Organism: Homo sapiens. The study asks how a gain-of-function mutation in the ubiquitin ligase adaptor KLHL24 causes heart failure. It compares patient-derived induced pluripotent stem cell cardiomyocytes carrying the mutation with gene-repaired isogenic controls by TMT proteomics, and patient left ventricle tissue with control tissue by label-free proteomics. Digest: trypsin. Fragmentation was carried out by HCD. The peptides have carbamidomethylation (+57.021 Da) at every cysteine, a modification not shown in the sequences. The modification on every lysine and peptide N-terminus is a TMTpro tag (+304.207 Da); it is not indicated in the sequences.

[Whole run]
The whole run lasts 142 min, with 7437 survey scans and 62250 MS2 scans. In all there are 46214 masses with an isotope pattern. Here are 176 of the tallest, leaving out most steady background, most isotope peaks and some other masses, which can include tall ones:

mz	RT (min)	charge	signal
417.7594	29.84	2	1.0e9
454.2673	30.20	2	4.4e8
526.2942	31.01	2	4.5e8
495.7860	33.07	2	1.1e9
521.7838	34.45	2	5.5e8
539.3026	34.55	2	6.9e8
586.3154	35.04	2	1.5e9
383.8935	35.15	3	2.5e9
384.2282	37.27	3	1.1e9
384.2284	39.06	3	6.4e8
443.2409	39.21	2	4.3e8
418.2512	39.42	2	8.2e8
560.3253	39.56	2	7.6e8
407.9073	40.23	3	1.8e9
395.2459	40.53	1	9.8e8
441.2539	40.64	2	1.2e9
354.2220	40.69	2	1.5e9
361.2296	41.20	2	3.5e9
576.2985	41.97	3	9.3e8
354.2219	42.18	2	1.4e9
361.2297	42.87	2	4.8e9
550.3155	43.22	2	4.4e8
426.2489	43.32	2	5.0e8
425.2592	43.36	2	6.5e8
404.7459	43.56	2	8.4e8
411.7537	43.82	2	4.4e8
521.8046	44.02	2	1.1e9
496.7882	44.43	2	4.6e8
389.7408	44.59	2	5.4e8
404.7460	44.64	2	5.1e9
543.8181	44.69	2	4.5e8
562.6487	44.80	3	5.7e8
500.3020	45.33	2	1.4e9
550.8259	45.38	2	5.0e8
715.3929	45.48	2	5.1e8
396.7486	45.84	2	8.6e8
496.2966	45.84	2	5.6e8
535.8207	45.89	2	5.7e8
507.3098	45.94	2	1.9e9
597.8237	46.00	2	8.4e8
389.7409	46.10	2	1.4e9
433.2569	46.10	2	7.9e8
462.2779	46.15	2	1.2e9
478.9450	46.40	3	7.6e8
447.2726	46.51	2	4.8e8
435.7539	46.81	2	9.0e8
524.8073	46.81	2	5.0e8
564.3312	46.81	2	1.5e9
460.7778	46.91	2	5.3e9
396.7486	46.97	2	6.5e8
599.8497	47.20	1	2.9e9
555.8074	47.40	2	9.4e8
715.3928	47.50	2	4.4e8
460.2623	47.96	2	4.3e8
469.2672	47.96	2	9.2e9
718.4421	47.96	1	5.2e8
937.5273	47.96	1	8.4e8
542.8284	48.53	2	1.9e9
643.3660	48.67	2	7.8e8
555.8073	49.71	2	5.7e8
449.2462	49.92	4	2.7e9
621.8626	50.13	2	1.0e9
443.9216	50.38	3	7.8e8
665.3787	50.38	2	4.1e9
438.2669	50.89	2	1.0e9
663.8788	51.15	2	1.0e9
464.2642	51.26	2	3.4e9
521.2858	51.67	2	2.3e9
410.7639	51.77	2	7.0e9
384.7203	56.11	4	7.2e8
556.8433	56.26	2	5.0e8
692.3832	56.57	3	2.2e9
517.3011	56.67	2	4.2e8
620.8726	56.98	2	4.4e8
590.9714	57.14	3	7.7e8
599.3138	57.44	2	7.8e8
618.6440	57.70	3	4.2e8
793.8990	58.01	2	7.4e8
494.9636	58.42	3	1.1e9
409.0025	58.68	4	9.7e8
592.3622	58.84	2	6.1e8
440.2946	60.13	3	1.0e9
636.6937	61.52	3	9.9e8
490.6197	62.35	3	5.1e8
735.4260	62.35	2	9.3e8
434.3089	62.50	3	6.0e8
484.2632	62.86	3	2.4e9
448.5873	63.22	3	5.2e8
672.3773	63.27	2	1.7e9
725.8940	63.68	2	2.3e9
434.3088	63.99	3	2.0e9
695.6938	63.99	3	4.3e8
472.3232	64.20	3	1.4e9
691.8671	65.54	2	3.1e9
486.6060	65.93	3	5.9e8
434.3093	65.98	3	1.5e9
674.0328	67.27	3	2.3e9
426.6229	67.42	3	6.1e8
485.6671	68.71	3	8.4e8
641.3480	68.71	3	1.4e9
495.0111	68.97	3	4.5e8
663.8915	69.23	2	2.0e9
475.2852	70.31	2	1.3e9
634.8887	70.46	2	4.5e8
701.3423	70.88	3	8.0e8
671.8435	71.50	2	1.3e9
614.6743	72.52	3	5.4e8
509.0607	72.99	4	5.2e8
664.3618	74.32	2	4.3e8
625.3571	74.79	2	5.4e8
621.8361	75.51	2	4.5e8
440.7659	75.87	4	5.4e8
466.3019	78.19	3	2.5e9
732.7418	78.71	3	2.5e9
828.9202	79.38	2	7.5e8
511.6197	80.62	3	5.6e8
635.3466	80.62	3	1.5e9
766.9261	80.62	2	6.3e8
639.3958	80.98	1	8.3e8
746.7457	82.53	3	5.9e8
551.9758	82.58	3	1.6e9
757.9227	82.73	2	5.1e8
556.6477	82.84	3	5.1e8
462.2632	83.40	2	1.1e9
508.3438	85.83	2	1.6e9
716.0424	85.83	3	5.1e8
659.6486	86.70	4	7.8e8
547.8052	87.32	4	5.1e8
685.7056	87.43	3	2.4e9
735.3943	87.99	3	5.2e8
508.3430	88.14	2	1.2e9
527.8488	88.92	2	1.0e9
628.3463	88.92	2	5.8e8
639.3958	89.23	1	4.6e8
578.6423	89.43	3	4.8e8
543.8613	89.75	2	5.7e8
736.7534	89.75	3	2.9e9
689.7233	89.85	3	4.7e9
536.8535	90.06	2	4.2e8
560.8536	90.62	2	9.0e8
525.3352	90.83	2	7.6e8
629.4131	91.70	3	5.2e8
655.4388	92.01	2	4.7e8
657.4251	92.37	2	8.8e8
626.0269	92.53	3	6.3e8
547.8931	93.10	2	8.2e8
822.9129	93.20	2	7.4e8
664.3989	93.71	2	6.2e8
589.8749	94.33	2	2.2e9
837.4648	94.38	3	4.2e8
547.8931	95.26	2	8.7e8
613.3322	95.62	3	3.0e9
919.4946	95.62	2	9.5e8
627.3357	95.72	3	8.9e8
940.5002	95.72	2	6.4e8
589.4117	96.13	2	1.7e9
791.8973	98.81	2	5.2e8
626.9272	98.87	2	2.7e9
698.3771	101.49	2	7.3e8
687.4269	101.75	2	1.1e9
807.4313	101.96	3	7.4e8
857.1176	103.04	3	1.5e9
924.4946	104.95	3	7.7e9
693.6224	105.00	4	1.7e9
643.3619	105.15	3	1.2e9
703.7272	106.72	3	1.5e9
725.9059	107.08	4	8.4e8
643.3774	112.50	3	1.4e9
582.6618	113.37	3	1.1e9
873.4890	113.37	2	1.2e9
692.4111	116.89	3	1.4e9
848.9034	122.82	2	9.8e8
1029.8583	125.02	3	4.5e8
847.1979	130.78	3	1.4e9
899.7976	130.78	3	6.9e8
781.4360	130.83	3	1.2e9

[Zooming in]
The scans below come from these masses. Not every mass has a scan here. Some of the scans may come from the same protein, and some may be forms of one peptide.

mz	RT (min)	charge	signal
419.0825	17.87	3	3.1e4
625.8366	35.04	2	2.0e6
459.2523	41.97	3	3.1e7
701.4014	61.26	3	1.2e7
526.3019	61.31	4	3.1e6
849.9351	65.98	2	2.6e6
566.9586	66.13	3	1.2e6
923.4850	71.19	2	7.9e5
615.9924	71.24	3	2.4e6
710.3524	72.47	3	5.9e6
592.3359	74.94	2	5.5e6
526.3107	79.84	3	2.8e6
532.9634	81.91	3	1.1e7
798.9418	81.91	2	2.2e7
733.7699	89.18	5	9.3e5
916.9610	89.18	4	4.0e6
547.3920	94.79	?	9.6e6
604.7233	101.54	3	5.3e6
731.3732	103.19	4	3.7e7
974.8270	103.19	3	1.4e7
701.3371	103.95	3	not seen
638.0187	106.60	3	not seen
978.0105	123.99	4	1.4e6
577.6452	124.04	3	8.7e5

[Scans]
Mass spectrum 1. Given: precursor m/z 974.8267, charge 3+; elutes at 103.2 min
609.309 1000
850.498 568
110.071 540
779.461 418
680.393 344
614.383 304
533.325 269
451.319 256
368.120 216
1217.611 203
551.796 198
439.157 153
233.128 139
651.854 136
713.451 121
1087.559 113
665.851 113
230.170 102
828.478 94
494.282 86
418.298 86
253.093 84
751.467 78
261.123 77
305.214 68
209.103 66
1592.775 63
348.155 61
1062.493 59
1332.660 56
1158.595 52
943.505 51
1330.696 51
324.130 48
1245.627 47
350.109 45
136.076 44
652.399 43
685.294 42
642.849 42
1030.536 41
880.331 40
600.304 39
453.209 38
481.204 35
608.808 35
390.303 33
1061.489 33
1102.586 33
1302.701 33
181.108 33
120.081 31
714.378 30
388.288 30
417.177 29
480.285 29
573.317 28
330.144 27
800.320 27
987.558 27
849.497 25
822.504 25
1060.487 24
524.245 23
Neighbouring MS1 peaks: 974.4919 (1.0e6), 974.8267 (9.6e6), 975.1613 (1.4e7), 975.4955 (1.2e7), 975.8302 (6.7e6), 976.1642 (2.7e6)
Suggested sequence: IDFVAHDDIPYSSAGSDDVYK - very high
Peak assignments:
110.07	Imm-H
120.08	Imm-F
136.08	Imm-Y
181.11	int. AH-CO
209.10	int. AH
233.13	int. PY-CO
253.09	int. HD
261.12	int. PY
305.21	cleaved tag
324.13	int. AHD
330.14	int. PYS-H2O
348.16	int. PYS
368.12	int. HDD
390.30	a1
418.30	b1
439.16	int. AHDD
451.32	y1
481.20	int. HDDI
494.28	b6^2+
533.33	b2
551.80	b7^2+
600.30	b8-H2O^2+
609.31	b8^2+
614.38	y2
652.40	a3
665.85	b9^2+
680.39	b3
713.45	y3
714.38	b10^2+
751.47	a4
779.46	b4
822.50	a5
828.48	y4
850.50	b5
943.51	y5
987.56	b6
1030.54	y6
1087.56	y7
1102.59	b7
1158.60	y8
1217.61	b8
1245.63	y9
1302.70	a9
1330.70	b9
1332.66	y10
1592.78	y12

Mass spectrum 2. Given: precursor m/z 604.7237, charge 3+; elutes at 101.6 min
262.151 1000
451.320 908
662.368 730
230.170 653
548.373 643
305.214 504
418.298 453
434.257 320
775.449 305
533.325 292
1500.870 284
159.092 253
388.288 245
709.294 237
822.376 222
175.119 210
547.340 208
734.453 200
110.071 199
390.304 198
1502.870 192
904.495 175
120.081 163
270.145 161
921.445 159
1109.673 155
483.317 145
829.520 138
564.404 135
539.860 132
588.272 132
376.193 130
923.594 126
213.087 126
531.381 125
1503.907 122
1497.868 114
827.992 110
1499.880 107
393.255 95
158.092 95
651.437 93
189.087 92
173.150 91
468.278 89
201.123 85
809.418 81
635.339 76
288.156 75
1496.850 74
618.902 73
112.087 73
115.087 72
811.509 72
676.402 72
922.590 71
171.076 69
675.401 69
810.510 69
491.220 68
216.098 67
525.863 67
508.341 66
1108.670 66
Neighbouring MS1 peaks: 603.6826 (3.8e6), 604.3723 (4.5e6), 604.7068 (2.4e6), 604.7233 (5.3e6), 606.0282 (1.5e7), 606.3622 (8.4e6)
Suggested sequence: LDKIWPK - low; IDKIWPK - low
Peak assignments (first sequence):
159.09	Imm-W
305.21	cleaved tag
390.30	a1
418.30	b1
451.32	y1
483.32	b3^2+
533.33	b2
539.86	b4^2+
548.37	y2
734.45	y3
829.52	y4-H2O

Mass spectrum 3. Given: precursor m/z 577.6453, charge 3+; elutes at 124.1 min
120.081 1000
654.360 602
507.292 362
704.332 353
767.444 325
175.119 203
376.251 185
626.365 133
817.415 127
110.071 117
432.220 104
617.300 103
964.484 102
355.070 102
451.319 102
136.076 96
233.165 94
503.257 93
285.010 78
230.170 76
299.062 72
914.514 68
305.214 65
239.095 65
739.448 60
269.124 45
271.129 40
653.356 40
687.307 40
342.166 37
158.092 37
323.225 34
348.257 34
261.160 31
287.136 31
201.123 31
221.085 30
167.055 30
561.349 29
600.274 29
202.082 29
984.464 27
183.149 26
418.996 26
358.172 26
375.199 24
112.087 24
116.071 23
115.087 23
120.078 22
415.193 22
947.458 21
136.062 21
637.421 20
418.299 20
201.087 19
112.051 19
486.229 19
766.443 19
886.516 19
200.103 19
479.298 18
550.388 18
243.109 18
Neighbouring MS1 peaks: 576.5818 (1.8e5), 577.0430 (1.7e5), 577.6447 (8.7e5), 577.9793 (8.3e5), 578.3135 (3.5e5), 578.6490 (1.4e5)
Suggested sequence: AMFIFLSNAGAER - very high
Peak assignments:
112.09	Imm-R-NH3
120.08	Imm-F
158.09	y1-NH3
175.12	y1
200.10	int. AGA
201.09	int. AE
201.12	int. LS
202.08	int. SN
233.17	int. FI-CO
243.11	int. NAG
261.16	int. FI
287.14	y2-NH3
305.21	cleaved tag
348.26	a1
358.17	y3-NH3
375.20	y3
376.25	b1
415.19	y4-NH3
432.22	y4
479.30	a2
486.23	y5-NH3
503.26	y5
507.29	b2
600.27	y6-NH3
617.30	y6
626.37	a3
654.36	b3
687.31	y7-NH3
704.33	y7
739.45	a4
767.44	b4
817.42	y8
886.52	a5
914.51	b5
947.46	y9-NH3
964.48	y9

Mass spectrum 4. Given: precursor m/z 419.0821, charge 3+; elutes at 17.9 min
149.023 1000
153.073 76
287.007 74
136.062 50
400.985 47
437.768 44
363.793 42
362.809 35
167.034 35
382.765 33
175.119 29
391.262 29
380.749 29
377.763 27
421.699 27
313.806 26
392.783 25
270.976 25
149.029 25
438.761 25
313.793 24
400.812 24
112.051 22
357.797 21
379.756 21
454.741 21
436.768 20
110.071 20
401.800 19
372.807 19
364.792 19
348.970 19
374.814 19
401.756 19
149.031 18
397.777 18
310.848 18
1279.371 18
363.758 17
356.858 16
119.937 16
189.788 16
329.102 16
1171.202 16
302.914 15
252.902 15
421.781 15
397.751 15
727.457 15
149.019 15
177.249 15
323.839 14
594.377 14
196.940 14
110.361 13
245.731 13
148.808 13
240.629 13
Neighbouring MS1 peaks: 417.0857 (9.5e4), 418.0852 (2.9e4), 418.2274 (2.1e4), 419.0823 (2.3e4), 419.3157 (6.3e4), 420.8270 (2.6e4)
Suggested sequence: unassigned

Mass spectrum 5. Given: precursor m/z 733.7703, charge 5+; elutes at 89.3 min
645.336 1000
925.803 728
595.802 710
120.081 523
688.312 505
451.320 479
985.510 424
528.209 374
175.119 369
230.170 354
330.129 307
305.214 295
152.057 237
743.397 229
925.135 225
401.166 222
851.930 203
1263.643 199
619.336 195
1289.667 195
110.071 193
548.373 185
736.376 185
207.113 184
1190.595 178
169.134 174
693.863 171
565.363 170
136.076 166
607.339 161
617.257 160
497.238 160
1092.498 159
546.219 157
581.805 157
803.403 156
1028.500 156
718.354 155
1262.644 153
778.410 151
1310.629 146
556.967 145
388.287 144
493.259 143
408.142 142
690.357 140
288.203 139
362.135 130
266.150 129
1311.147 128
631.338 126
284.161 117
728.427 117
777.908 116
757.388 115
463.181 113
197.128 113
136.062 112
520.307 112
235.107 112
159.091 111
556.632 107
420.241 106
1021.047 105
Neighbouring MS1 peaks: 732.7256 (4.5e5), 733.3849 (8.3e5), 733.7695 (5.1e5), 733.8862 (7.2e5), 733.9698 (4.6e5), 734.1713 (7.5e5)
Suggested sequence: SRPSEAEEVPVSFDQPPEGSHLPCYNK - high
Peak assignments:
110.07	Imm-H
120.08	Imm-F
136.08	Imm-Y
266.15	int. PVS-H2O
284.16	int. PVS
305.21	cleaved tag
330.13	int. EAE
451.32	y1
493.26	y5^2+
565.36	y2
595.80	b8^2+
645.34	b9^2+
690.36	y9^2+
693.86	b10^2+
728.43	y3
743.40	b11^2+
777.91	b12-H2O^2+
778.41	b12-H2O^2+ isotope
803.40	y11^2+
851.93	y12^2+
985.51	y5
1190.60	b8
1289.67	b9

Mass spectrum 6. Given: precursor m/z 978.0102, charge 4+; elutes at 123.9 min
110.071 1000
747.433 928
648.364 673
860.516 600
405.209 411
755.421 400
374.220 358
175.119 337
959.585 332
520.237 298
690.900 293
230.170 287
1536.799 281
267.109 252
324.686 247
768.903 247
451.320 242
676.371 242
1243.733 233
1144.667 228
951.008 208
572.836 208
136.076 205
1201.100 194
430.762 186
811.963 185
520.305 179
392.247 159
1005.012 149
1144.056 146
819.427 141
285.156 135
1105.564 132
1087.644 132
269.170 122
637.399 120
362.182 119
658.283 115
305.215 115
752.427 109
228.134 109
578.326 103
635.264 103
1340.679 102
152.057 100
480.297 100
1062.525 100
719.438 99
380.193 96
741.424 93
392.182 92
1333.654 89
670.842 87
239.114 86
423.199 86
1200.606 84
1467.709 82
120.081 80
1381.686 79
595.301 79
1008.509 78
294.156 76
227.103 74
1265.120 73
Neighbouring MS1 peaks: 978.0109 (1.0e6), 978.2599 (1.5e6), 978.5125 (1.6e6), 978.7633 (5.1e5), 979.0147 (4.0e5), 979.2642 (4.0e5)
Suggested sequence: SQQVIVQGVHELYDLEETPVSWKDDTER - very high
Peak assignments:
110.07	Imm-H
136.08	Imm-Y
175.12	y1
228.13	int. QV
239.11	int. HE-CO
267.11	int. HE
285.16	int. VQG
294.16	int. GVH
305.22	cleaved tag
362.18	int. HEL-H2O
380.19	int. HEL
392.18	int. LYD
392.25	b1
405.21	y3
423.20	int. GVHE
520.24	y4
520.31	b2
635.26	y5
648.36	b3
670.84	y8^2+
690.90	b10^2+
719.44	a4
747.43	b4
755.42	b11^2+
768.90	y10^2+
811.96	b12^2+
819.43	y11^2+
860.52	b5
951.01	b14^2+
959.59	b6
1005.01	y14^2+
1062.53	y15^2+
1087.64	b7
1144.06	y16^2+
1144.67	b8
1200.61	y17^2+
1201.10	y17^2+ isotope
1243.73	b9
1265.12	y18^2+
1333.65	y19^2+
1340.68	y8
1536.80	y10

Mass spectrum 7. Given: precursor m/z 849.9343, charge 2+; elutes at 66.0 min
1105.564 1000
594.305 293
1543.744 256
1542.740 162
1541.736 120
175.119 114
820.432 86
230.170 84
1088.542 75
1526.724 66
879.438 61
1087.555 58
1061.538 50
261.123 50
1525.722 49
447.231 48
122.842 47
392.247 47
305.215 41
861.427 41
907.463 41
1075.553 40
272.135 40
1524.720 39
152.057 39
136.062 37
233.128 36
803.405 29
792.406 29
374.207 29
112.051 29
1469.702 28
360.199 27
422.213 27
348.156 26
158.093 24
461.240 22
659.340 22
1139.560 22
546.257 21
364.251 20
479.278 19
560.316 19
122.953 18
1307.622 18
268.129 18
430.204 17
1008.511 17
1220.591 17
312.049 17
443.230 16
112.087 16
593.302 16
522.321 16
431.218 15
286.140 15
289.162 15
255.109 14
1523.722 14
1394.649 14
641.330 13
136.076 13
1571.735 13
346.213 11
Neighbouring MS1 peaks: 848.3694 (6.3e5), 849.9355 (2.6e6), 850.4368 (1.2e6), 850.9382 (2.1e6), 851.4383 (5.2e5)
Suggested sequence: SSDPTSPYISANR - very high
Peak assignments:
112.09	Imm-R-NH3
136.08	Imm-Y
158.09	y1-NH3
175.12	y1
233.13	int. PY-CO
261.12	int. PY
268.13	int. PTS-H2O
272.14	y2-NH3
286.14	int. PTS
289.16	y2
305.22	cleaved tag
348.16	int. SPY
360.20	y3
364.25	a1
374.21	int. PYI
392.25	b1
430.20	y4-NH3
447.23	y4
461.24	int. SPYI
479.28	b2
546.26	int. PTSPY
560.32	y5
594.31	b3
659.34	int. PTSPYI
792.41	b5
803.41	y7-NH3
820.43	y7
861.43	b6-H2O
879.44	b6
907.46	y8
1008.51	y9
1087.56	y10-H2O
1088.54	y10-NH3
1105.56	y10
1139.56	b8
1220.59	y11
1307.62	y12

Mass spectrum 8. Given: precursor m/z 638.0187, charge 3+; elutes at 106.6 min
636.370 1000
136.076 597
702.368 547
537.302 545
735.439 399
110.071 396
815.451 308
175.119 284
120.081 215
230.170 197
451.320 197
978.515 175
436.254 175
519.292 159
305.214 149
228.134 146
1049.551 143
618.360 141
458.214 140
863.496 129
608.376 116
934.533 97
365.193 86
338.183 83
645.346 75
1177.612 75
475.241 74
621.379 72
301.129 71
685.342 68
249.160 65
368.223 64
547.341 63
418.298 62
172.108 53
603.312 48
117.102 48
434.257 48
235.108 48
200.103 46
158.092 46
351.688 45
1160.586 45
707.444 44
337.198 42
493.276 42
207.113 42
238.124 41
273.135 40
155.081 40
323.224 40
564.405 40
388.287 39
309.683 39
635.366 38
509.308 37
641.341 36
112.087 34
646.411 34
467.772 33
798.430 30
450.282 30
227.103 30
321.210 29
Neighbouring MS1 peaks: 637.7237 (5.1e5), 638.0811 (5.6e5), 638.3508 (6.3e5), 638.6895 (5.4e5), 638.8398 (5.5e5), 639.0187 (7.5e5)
Suggested sequence: MTVVQAYIGGIHYR - very high
Peak assignments:
110.07	Imm-H
112.09	Imm-R-NH3
136.08	Imm-Y
158.09	y1-NH3
172.11	int. QA-CO
175.12	y1
200.10	int. QA
207.11	int. AY-CO
228.13	int. VQ
235.11	int. AY
238.12	y3^2+
273.14	int. HY-CO
301.13	int. HY
305.21	cleaved tag
338.18	y2
351.69	y6^2+
365.19	int. GGIH
436.25	b1
458.21	y3-NH3
475.24	y3
509.31	a2
519.29	b2-H2O
537.30	b2
608.38	a3
618.36	b3-H2O
636.37	b3
645.35	y5
685.34	y6-NH3
702.37	y6
707.44	a4
735.44	b4
798.43	y7-NH3
815.45	y7
863.50	b5
934.53	b6
978.52	y8
1049.55	y9
1160.59	y10-NH3
1177.61	y10

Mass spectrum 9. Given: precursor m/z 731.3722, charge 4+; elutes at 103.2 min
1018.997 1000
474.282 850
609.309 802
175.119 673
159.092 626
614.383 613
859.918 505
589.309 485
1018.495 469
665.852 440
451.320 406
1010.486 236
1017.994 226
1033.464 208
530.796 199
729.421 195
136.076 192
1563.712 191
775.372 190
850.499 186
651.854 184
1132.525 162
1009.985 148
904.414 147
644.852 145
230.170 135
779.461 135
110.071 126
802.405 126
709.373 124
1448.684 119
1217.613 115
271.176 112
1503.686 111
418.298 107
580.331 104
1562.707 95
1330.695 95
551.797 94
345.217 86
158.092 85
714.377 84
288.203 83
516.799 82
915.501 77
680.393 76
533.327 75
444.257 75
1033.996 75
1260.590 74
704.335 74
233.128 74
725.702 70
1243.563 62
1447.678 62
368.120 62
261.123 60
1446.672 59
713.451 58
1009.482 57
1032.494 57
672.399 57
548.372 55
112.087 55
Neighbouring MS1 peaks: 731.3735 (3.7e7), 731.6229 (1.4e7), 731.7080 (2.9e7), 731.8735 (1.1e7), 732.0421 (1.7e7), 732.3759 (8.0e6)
Same neutral mass as scan 1, at another charge and at about the same time. The peaks in common include that scan's b8, b8^2+, b9, b9^2+, b10^2+, y1, y2 and y3.
Suggested sequence: IDFVAHDDIPYSSAGSDDVYK - very high
Peak assignments:
110.07	Imm-H
136.08	Imm-Y
368.12	int. HDD
418.30	b1
451.32	y1
533.33	b2
551.80	b7^2+
609.31	b8^2+
614.38	y2
665.85	b9^2+
680.39	b3
713.45	y3
714.38	b10^2+
779.46	b4
850.50	b5
1217.61	b8
1330.70	b9

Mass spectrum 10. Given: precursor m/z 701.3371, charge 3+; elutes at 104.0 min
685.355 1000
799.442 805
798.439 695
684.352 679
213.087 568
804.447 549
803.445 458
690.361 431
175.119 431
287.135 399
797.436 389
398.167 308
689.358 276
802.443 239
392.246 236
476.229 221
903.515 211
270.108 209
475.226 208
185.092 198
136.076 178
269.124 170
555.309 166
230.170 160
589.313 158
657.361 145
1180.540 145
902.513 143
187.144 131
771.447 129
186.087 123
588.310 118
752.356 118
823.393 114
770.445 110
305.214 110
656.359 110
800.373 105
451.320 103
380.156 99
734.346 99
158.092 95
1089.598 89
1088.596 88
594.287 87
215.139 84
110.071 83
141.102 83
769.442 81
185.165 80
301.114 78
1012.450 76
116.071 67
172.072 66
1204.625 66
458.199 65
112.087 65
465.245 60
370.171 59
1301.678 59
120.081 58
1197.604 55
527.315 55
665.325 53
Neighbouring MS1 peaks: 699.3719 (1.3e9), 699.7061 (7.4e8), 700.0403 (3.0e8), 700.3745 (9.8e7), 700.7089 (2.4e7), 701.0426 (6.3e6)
Suggested sequence: CEASAVPAPDFEWYR - high
Peak assignments:
112.09	Imm-R-NH3
120.08	Imm-F
136.08	Imm-Y
158.09	y1-NH3
175.12	y1
305.21	cleaved tag
458.20	y6^2+
465.25	b1
594.29	b2
665.33	b3
734.35	b4-H2O
752.36	b4
800.37	y5
823.39	b5
1012.45	y7
1180.54	y9

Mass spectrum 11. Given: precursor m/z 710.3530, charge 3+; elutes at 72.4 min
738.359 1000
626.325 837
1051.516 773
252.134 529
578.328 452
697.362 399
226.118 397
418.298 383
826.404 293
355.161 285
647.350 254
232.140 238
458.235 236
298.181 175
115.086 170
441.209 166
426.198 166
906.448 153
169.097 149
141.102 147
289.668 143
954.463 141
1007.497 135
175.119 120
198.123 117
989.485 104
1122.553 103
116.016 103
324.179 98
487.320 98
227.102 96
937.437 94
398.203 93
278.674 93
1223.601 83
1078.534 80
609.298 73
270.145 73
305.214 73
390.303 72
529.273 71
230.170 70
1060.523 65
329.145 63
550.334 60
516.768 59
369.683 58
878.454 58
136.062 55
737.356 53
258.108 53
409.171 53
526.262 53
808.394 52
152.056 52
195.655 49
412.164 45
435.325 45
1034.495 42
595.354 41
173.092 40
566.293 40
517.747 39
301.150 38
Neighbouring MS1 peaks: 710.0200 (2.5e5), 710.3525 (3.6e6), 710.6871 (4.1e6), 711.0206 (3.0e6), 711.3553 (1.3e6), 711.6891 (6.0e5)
Suggested sequence: LCCPATAPQEAPAPEGR - very high
Peak assignments:
141.10	int. PA-CO
169.10	int. PA
173.09	int. AT
175.12	y1
198.12	int. PQ-CO
226.12	int. PQ
227.10	int. PE
232.14	y2
252.13	int. PAT-H2O
258.11	int. QE
270.15	int. PAT
305.21	cleaved tag
329.15	int. QEA
355.16	int. PQE
390.30	a1
398.20	int. TAPQ
418.30	b1
426.20	int. APQE
441.21	y4-NH3
458.24	y4
517.75	y10-NH3^2+
526.26	y10^2+
529.27	y5
550.33	a2
566.29	int. PATAPQ
578.33	b2
609.30	y6-NH3
626.33	y6
697.36	y7
738.36	b3
808.39	y8-H2O
826.40	y8
878.45	a5
906.45	b5
937.44	y9-NH3
954.46	y9
989.49	b6-H2O
1007.50	b6
1034.50	y10-NH3
1051.52	y10
1060.52	b7-H2O
1078.53	b7
1122.55	y11
1223.60	y12

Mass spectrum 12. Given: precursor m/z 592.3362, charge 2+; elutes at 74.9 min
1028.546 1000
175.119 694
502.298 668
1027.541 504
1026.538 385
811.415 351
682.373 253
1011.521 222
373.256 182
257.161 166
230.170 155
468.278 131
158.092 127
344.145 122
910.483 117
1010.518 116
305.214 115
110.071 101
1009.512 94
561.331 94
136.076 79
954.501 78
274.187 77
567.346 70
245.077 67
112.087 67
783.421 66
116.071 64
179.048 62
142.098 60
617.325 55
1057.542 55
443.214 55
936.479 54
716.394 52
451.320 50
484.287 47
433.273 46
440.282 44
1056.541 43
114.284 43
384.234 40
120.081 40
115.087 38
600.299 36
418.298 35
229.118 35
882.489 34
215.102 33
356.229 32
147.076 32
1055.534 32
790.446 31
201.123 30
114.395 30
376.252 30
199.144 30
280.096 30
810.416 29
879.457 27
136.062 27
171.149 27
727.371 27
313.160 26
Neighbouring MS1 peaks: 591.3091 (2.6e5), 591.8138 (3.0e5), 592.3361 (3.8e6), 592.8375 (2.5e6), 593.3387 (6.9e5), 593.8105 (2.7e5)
Suggested sequence: YVDEVVR - very high
Peak assignments:
112.09	Imm-R-NH3
136.08	Imm-Y
158.09	y1-NH3
171.15	int. VV-CO
175.12	y1
199.14	int. VV
201.12	int. EV-CO
215.10	int. VD
229.12	int. EV
245.08	int. DE
257.16	y2-NH3
274.19	y2
305.21	cleaved tag
344.15	int. VDE
356.23	y3-NH3
373.26	y3
440.28	a1
443.21	int. VDEV
468.28	b1
484.29	y4-H2O
502.30	y4
567.35	b2
600.30	y5-NH3
617.33	y5
682.37	b3
716.39	y6
783.42	a4
811.42	b4
882.49	a5
910.48	b5

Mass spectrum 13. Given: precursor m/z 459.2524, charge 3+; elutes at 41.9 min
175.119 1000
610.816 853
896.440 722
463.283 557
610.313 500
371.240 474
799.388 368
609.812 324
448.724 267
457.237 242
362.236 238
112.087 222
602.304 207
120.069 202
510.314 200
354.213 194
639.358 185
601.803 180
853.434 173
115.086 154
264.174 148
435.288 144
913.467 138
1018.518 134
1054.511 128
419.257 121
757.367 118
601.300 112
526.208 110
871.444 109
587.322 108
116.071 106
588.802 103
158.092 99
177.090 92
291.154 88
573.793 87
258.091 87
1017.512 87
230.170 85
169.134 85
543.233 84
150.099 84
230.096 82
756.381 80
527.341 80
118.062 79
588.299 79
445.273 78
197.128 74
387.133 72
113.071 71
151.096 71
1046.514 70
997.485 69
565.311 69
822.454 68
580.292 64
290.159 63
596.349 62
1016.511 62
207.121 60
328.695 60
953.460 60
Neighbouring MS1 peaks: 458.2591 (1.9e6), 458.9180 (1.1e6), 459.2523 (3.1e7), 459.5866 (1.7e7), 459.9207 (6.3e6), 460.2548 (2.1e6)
Suggested sequence: GTPCERPVR - very high
Peak assignments:
112.09	Imm-R-NH3
158.09	y1-NH3
169.13	int. PV-CO
175.12	y1
197.13	int. PV
230.10	int. PC-CO
258.09	int. PC
264.17	y4^2+
328.70	y5^2+
354.21	y3-NH3
362.24	b1
371.24	y3
387.13	int. PCE
435.29	a2
445.27	b2-H2O
448.72	y7-NH3^2+
457.24	y7^2+
463.28	b2
510.31	y4-NH3
527.34	y4
543.23	int. PCER
639.36	y5-NH3
799.39	y6-NH3
896.44	y7-NH3
913.47	y7
997.49	y8-NH3

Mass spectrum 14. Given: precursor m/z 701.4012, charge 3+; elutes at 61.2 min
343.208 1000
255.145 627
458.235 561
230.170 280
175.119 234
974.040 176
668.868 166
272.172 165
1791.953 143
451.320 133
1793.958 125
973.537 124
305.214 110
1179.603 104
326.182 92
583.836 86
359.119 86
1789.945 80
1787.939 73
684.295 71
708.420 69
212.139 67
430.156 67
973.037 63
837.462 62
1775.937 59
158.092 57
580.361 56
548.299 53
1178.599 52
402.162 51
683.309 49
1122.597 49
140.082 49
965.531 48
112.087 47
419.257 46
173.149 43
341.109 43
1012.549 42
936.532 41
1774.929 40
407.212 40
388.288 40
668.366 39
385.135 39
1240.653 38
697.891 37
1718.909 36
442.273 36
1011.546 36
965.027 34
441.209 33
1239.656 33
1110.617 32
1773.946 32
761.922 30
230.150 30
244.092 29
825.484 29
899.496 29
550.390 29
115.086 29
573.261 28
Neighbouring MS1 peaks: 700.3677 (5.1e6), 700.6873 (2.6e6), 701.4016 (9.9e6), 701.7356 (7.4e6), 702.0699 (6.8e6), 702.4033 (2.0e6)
Suggested sequence: NEKGEVEQEK - high
Peak assignments:
305.21	cleaved tag
419.26	b1
451.32	y1
548.30	b2
580.36	y2
583.84	b5^2+
697.89	b7^2+
708.42	y3
761.92	b8^2+
837.46	y4
936.53	y5
1122.60	y7

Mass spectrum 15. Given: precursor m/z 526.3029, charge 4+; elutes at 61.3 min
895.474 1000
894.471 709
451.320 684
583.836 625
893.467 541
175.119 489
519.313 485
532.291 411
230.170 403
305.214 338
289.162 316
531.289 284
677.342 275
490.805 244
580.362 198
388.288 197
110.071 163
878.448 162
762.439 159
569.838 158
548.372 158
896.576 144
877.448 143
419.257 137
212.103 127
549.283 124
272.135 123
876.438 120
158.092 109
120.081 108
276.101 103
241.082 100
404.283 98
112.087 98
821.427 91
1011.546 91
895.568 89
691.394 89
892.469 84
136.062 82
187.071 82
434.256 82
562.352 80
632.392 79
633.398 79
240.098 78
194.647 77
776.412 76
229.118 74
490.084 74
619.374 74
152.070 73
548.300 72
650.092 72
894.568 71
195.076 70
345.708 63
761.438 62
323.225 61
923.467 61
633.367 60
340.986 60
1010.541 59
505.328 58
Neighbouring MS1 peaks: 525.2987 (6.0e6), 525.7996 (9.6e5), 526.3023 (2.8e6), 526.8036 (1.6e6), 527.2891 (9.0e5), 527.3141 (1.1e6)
The same neutral mass as scan 14, at another charge and at about the same time. Recurring here: scan 14's b1, b2, b5^2+, y1 and y2.
Suggested sequence: NEKGEVEQEK - very high
Peak assignments:
305.21	cleaved tag
345.71	y3-H2O^2+
419.26	b1
451.32	y1
490.81	b3^2+
519.31	b4^2+
548.30	b2
562.35	y2-H2O
580.36	y2
583.84	b5^2+
619.37	int. EKG
633.37	b6^2+
691.39	y3-NH3

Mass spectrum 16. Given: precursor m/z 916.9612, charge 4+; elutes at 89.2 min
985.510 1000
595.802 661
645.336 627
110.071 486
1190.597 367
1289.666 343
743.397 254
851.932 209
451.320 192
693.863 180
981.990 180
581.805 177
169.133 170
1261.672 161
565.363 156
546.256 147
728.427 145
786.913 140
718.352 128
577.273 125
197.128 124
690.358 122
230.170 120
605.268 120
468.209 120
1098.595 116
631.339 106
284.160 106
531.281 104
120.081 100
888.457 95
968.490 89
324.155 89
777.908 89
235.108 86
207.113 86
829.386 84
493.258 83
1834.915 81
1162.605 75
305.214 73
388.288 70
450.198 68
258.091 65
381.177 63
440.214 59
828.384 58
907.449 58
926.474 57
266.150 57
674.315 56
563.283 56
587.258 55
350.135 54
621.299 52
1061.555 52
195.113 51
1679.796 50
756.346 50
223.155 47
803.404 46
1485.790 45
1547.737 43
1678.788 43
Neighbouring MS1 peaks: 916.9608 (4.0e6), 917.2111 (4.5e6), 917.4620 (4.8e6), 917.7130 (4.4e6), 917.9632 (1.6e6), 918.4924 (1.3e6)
Same neutral mass as scan 5, at another charge and at about the same time. Recurring here: scan 5's y1, y2, y3, y5, y5^2+, y9^2+, y11^2+ and y12^2+.
Suggested sequence: SRPSEAEEVPVSFDQPPEGSHLPCYNK - very high
Peak assignments:
110.07	Imm-H
120.08	Imm-F
169.13	int. VP-CO
195.11	int. PP
197.13	int. VP
207.11	int. SF-CO
235.11	int. SF
258.09	int. PC
266.15	int. PVS-H2O
284.16	int. PVS
305.21	cleaved tag
324.16	int. PPE
350.14	int. SFD
381.18	int. PPEG
451.32	y1
468.21	int. PPEGS
493.26	y5^2+
531.28	b7^2+
546.26	int. PVSFD
565.36	y2
595.80	b8^2+
605.27	int. PPEGSH
621.30	int. PEGSHL
645.34	b9^2+
674.32	int. PVSFDQ
690.36	y9^2+
693.86	b10^2+
728.43	y3
743.40	b11^2+
777.91	b12-H2O^2+
786.91	b12^2+
803.40	y11^2+
851.93	y12^2+
888.46	y4
907.45	y13-NH3^2+
968.49	y5-NH3
981.99	b15^2+
985.51	y5
1061.56	b7
1098.60	y6
1162.61	a8
1190.60	b8
1261.67	a9
1289.67	b9
1485.79	b11
1834.92	b14

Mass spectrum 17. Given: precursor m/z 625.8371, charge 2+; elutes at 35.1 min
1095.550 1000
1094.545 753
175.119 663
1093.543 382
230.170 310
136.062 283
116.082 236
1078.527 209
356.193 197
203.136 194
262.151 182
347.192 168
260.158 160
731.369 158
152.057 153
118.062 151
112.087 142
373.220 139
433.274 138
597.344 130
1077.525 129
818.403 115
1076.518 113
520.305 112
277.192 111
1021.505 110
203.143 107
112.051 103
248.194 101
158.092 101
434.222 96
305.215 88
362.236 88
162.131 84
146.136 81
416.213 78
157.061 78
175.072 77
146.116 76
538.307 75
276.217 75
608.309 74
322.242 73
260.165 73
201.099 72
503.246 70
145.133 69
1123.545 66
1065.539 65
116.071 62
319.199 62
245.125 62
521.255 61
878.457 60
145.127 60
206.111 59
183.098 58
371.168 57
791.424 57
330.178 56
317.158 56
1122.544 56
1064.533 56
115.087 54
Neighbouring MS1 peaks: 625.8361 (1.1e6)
Suggested sequence: QSPSSSPTR - very high
Peak assignments:
112.09	Imm-R-NH3
158.09	y1-NH3
175.12	y1
305.22	cleaved tag
356.19	y3-NH3
373.22	y3
433.27	b1
520.31	b2
731.37	y7
791.42	b5
818.40	y8
878.46	b6

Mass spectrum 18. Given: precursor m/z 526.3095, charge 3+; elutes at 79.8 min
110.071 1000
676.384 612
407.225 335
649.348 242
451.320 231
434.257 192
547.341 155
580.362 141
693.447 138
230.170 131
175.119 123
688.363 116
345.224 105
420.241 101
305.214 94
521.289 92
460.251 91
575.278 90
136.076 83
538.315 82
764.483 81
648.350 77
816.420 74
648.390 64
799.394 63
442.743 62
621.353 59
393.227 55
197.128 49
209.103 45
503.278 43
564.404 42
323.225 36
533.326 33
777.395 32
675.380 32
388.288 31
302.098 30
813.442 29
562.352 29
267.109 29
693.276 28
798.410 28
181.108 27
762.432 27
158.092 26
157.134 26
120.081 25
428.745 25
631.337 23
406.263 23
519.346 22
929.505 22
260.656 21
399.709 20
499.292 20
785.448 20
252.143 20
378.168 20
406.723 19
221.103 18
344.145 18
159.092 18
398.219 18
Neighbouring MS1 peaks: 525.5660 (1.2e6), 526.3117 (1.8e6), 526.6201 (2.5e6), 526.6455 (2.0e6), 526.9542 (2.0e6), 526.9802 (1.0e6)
Suggested sequence: ELEHALEK - very high
Peak assignments:
110.07	Imm-H
181.11	int. HA-CO
209.10	int. HA
267.11	int. EH
305.21	cleaved tag
398.22	b4-H2O^2+
406.26	a1
407.23	b4^2+
434.26	b1
442.74	b5^2+
451.32	y1
519.35	a2
547.34	b2
562.35	y2-H2O
580.36	y2
648.39	a3
676.38	b3
693.45	y3
764.48	y4
785.45	a4
813.44	b4

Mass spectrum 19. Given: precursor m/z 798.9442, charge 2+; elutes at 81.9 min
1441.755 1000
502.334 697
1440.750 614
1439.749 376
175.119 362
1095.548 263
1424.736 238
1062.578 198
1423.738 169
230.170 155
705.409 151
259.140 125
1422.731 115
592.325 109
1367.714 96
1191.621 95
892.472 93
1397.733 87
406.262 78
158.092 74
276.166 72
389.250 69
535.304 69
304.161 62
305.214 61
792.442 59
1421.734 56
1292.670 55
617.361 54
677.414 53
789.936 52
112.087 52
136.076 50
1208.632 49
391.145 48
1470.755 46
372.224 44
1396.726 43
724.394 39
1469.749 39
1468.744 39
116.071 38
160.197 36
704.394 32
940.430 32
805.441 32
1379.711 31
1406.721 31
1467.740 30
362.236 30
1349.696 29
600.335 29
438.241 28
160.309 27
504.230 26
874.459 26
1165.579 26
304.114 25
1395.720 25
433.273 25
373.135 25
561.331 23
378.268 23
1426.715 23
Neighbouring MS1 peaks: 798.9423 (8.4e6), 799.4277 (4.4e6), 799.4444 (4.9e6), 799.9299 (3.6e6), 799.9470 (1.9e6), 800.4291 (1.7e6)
Suggested sequence: TEGISTSDIITR - very high
Peak assignments:
112.09	Imm-R-NH3
158.09	y1-NH3
175.12	y1
259.14	y2-NH3
276.17	y2
304.11	int. TSD
305.21	cleaved tag
372.22	y3-NH3
378.27	a1
389.25	y3
391.15	int. STSD
406.26	b1
502.33	y4
535.30	b2
592.33	b3
600.34	y5-NH3
617.36	y5
677.41	a4
704.39	y6
705.41	b4
789.94	parent-H2O^2+
792.44	b5
805.44	y7
874.46	y8-H2O
892.47	y8
1062.58	y10
1095.55	b8
1191.62	y11
1208.63	b9

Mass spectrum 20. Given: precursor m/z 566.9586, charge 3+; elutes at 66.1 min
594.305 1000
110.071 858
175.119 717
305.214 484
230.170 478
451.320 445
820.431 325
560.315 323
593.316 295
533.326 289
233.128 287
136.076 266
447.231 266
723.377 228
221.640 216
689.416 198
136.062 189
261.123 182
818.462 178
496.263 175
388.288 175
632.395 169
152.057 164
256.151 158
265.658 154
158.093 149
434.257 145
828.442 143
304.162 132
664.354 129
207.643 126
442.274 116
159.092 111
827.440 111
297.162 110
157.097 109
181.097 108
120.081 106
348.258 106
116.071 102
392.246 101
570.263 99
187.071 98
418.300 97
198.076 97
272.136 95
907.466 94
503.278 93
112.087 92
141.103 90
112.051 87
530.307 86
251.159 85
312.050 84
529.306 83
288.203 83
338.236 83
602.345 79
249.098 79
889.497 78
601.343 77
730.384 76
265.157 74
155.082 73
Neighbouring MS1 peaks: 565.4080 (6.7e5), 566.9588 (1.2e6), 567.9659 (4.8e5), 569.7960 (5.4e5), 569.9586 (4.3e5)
The same neutral mass as scan 7, in a different charge state and at about the same time. Recurring here: scan 7's b1, b3, y1, y4, y5, y7 and y8.
Suggested sequence: SSDPTSPYISANR - very high
Peak assignments:
112.09	Imm-R-NH3
136.08	Imm-Y
158.09	y1-NH3
175.12	y1
272.14	y2-NH3
305.21	cleaved tag
392.25	b1
447.23	y4
560.32	y5
594.31	b3
723.38	y6
820.43	y7
907.47	y8

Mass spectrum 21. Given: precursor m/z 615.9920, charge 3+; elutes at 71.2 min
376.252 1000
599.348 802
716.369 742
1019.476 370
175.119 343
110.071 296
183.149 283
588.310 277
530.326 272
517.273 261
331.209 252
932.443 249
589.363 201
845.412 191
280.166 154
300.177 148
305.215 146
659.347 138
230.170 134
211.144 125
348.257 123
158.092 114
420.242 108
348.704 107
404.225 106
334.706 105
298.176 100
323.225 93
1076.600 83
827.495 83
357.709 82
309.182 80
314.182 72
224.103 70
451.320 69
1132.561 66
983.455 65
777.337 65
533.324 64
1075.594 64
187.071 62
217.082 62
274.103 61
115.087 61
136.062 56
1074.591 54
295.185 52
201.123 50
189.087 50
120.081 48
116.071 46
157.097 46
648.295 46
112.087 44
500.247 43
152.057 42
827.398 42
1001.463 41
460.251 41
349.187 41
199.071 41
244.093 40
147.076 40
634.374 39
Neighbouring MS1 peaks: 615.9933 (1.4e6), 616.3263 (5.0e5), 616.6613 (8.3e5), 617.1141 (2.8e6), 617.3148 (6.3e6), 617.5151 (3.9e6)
Suggested sequence: APGSPLSSEGAAGEGVR - very high
Peak assignments:
112.09	Imm-R-NH3
157.10	int. GV
158.09	y1-NH3
175.12	y1
183.15	int. PL-CO
187.07	int. EG
189.09	int. SE-CO
199.07	int. SE-H2O
201.12	int. LS
211.14	int. PL
217.08	int. SE
244.09	int. GEG
274.10	int. SEG
280.17	int. SPL-H2O
298.18	int. SPL
305.22	cleaved tag
314.18	y3-NH3
331.21	y3
348.26	a1
376.25	b1
460.25	y4
500.25	y5-NH3
517.27	y5
530.33	b3
588.31	y6
599.35	b4-H2O
659.35	y7
716.37	y8
827.40	y9-H2O
827.50	b6
845.41	y9
932.44	y10
1001.46	y11-H2O
1019.48	y11
1132.56	y12

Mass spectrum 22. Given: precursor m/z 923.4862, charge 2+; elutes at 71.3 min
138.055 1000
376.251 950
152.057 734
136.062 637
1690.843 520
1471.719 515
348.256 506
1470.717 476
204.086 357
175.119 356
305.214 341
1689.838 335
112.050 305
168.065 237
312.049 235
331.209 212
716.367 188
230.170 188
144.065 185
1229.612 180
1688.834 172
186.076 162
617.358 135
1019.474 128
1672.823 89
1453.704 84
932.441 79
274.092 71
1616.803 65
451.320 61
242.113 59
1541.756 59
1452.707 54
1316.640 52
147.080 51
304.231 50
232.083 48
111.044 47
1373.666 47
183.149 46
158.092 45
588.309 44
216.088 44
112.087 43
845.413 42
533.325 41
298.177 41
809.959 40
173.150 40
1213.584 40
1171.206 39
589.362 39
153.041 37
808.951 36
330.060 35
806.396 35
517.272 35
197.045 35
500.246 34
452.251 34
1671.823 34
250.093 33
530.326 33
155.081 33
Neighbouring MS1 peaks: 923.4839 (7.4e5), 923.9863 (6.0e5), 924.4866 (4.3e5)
The same neutral mass as scan 21, at another charge and at about the same time. Shared peaks include scan 21's y1, y3, y5, y6, y8, y9, y10 and y11.
Suggested sequence: APGSPLSSEGAAGEGVR - very high
Peak assignments:
112.09	Imm-R-NH3
158.09	y1-NH3
175.12	y1
242.11	int. PGS
298.18	int. SPL
305.21	cleaved tag
331.21	y3
348.26	a1
376.25	b1
452.25	int. PGSPL
500.25	y5-NH3
517.27	y5
530.33	b3
588.31	y6
589.36	a4
617.36	b4
716.37	y8
845.41	y9
932.44	y10
1019.47	y11
1229.61	y13
1316.64	y14
1373.67	y15
1452.71	y16-H2O
1453.70	y16-H2O isotope
1470.72	y16
1471.72	y16 isotope

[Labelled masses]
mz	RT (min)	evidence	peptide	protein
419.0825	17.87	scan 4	unknown	-
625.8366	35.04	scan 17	QSPSSSPTR	PCYT1A
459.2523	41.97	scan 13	GTPCERPVR	PCYT1A
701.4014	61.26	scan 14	NEKGEVEQEK	ATP2B4
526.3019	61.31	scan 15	NEKGEVEQEK	ATP2B4
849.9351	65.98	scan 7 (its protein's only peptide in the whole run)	SSDPTSPYISANR	PPP1R12B (rests on one peptide)
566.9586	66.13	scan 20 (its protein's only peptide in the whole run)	SSDPTSPYISANR	PPP1R12B (rests on one peptide)
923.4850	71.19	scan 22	APGSPLSSEGAAGEGVR	RCSD1
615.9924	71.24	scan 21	APGSPLSSEGAAGEGVR	RCSD1
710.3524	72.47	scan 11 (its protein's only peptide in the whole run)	LCCPATAPQEAPAPEGR	ZNF428 (rests on one peptide)
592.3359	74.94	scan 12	YVDEVVR	PCYT1A
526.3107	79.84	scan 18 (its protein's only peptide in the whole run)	ELEHALEK	HMBS (rests on one peptide)
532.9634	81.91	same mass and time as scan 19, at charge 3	TEGISTSDIITR	PCYT1A (or a close relative)
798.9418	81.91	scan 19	TEGISTSDIITR	PCYT1A (or a close relative)
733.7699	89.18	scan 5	SRPSEAEEVPVSFDQPPEGSHLPCYNK	RCSD1
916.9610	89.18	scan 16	SRPSEAEEVPVSFDQPPEGSHLPCYNK	RCSD1
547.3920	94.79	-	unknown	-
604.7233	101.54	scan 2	LDKIWPK (I or L uncertain)	ATP2B4 (or a close relative)
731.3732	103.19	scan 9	IDFVAHDDIPYSSAGSDDVYK	PCYT1A (or a close relative)
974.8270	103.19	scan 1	IDFVAHDDIPYSSAGSDDVYK	PCYT1A (or a close relative)
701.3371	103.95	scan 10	CEASAVPAPDFEWYR	LSAMP
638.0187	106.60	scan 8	MTVVQAYIGGIHYR	ATP2B4
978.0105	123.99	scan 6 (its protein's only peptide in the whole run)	SQQVIVQGVHELYDLEETPVSWKDDTER	ZNG1E (or a close relative) (rests on one peptide)
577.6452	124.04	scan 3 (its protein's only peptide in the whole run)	AMFIFLSNAGAER	TOR1A (rests on one peptide)

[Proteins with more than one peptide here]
- Scans 1, 9, 12, 13, 17 and 19: 5 peptides of Choline-phosphate cytidylyltransferase A (PCYT1A, P49585). These scans cover residues 70-78, 141-147, 163-183, 197-208 and 318-326 of its 367 residues. 2 of the peptides could also come from a close relative.
- Scans 2, 8, 14 and 15: 3 peptides of Plasma membrane calcium-transporting ATPase 4 (ATP2B4, P23634). These scans cover residues 475-488 and 733-749 of its 1241 residues. 1 of the peptides could also come from a close relative.
- Scans 5, 16, 21 and 22: 2 peptides of CapZ-interacting protein (RCSD1, Q6JBY9). These scans cover residues 132-158 and 213-229 of its 416 residues.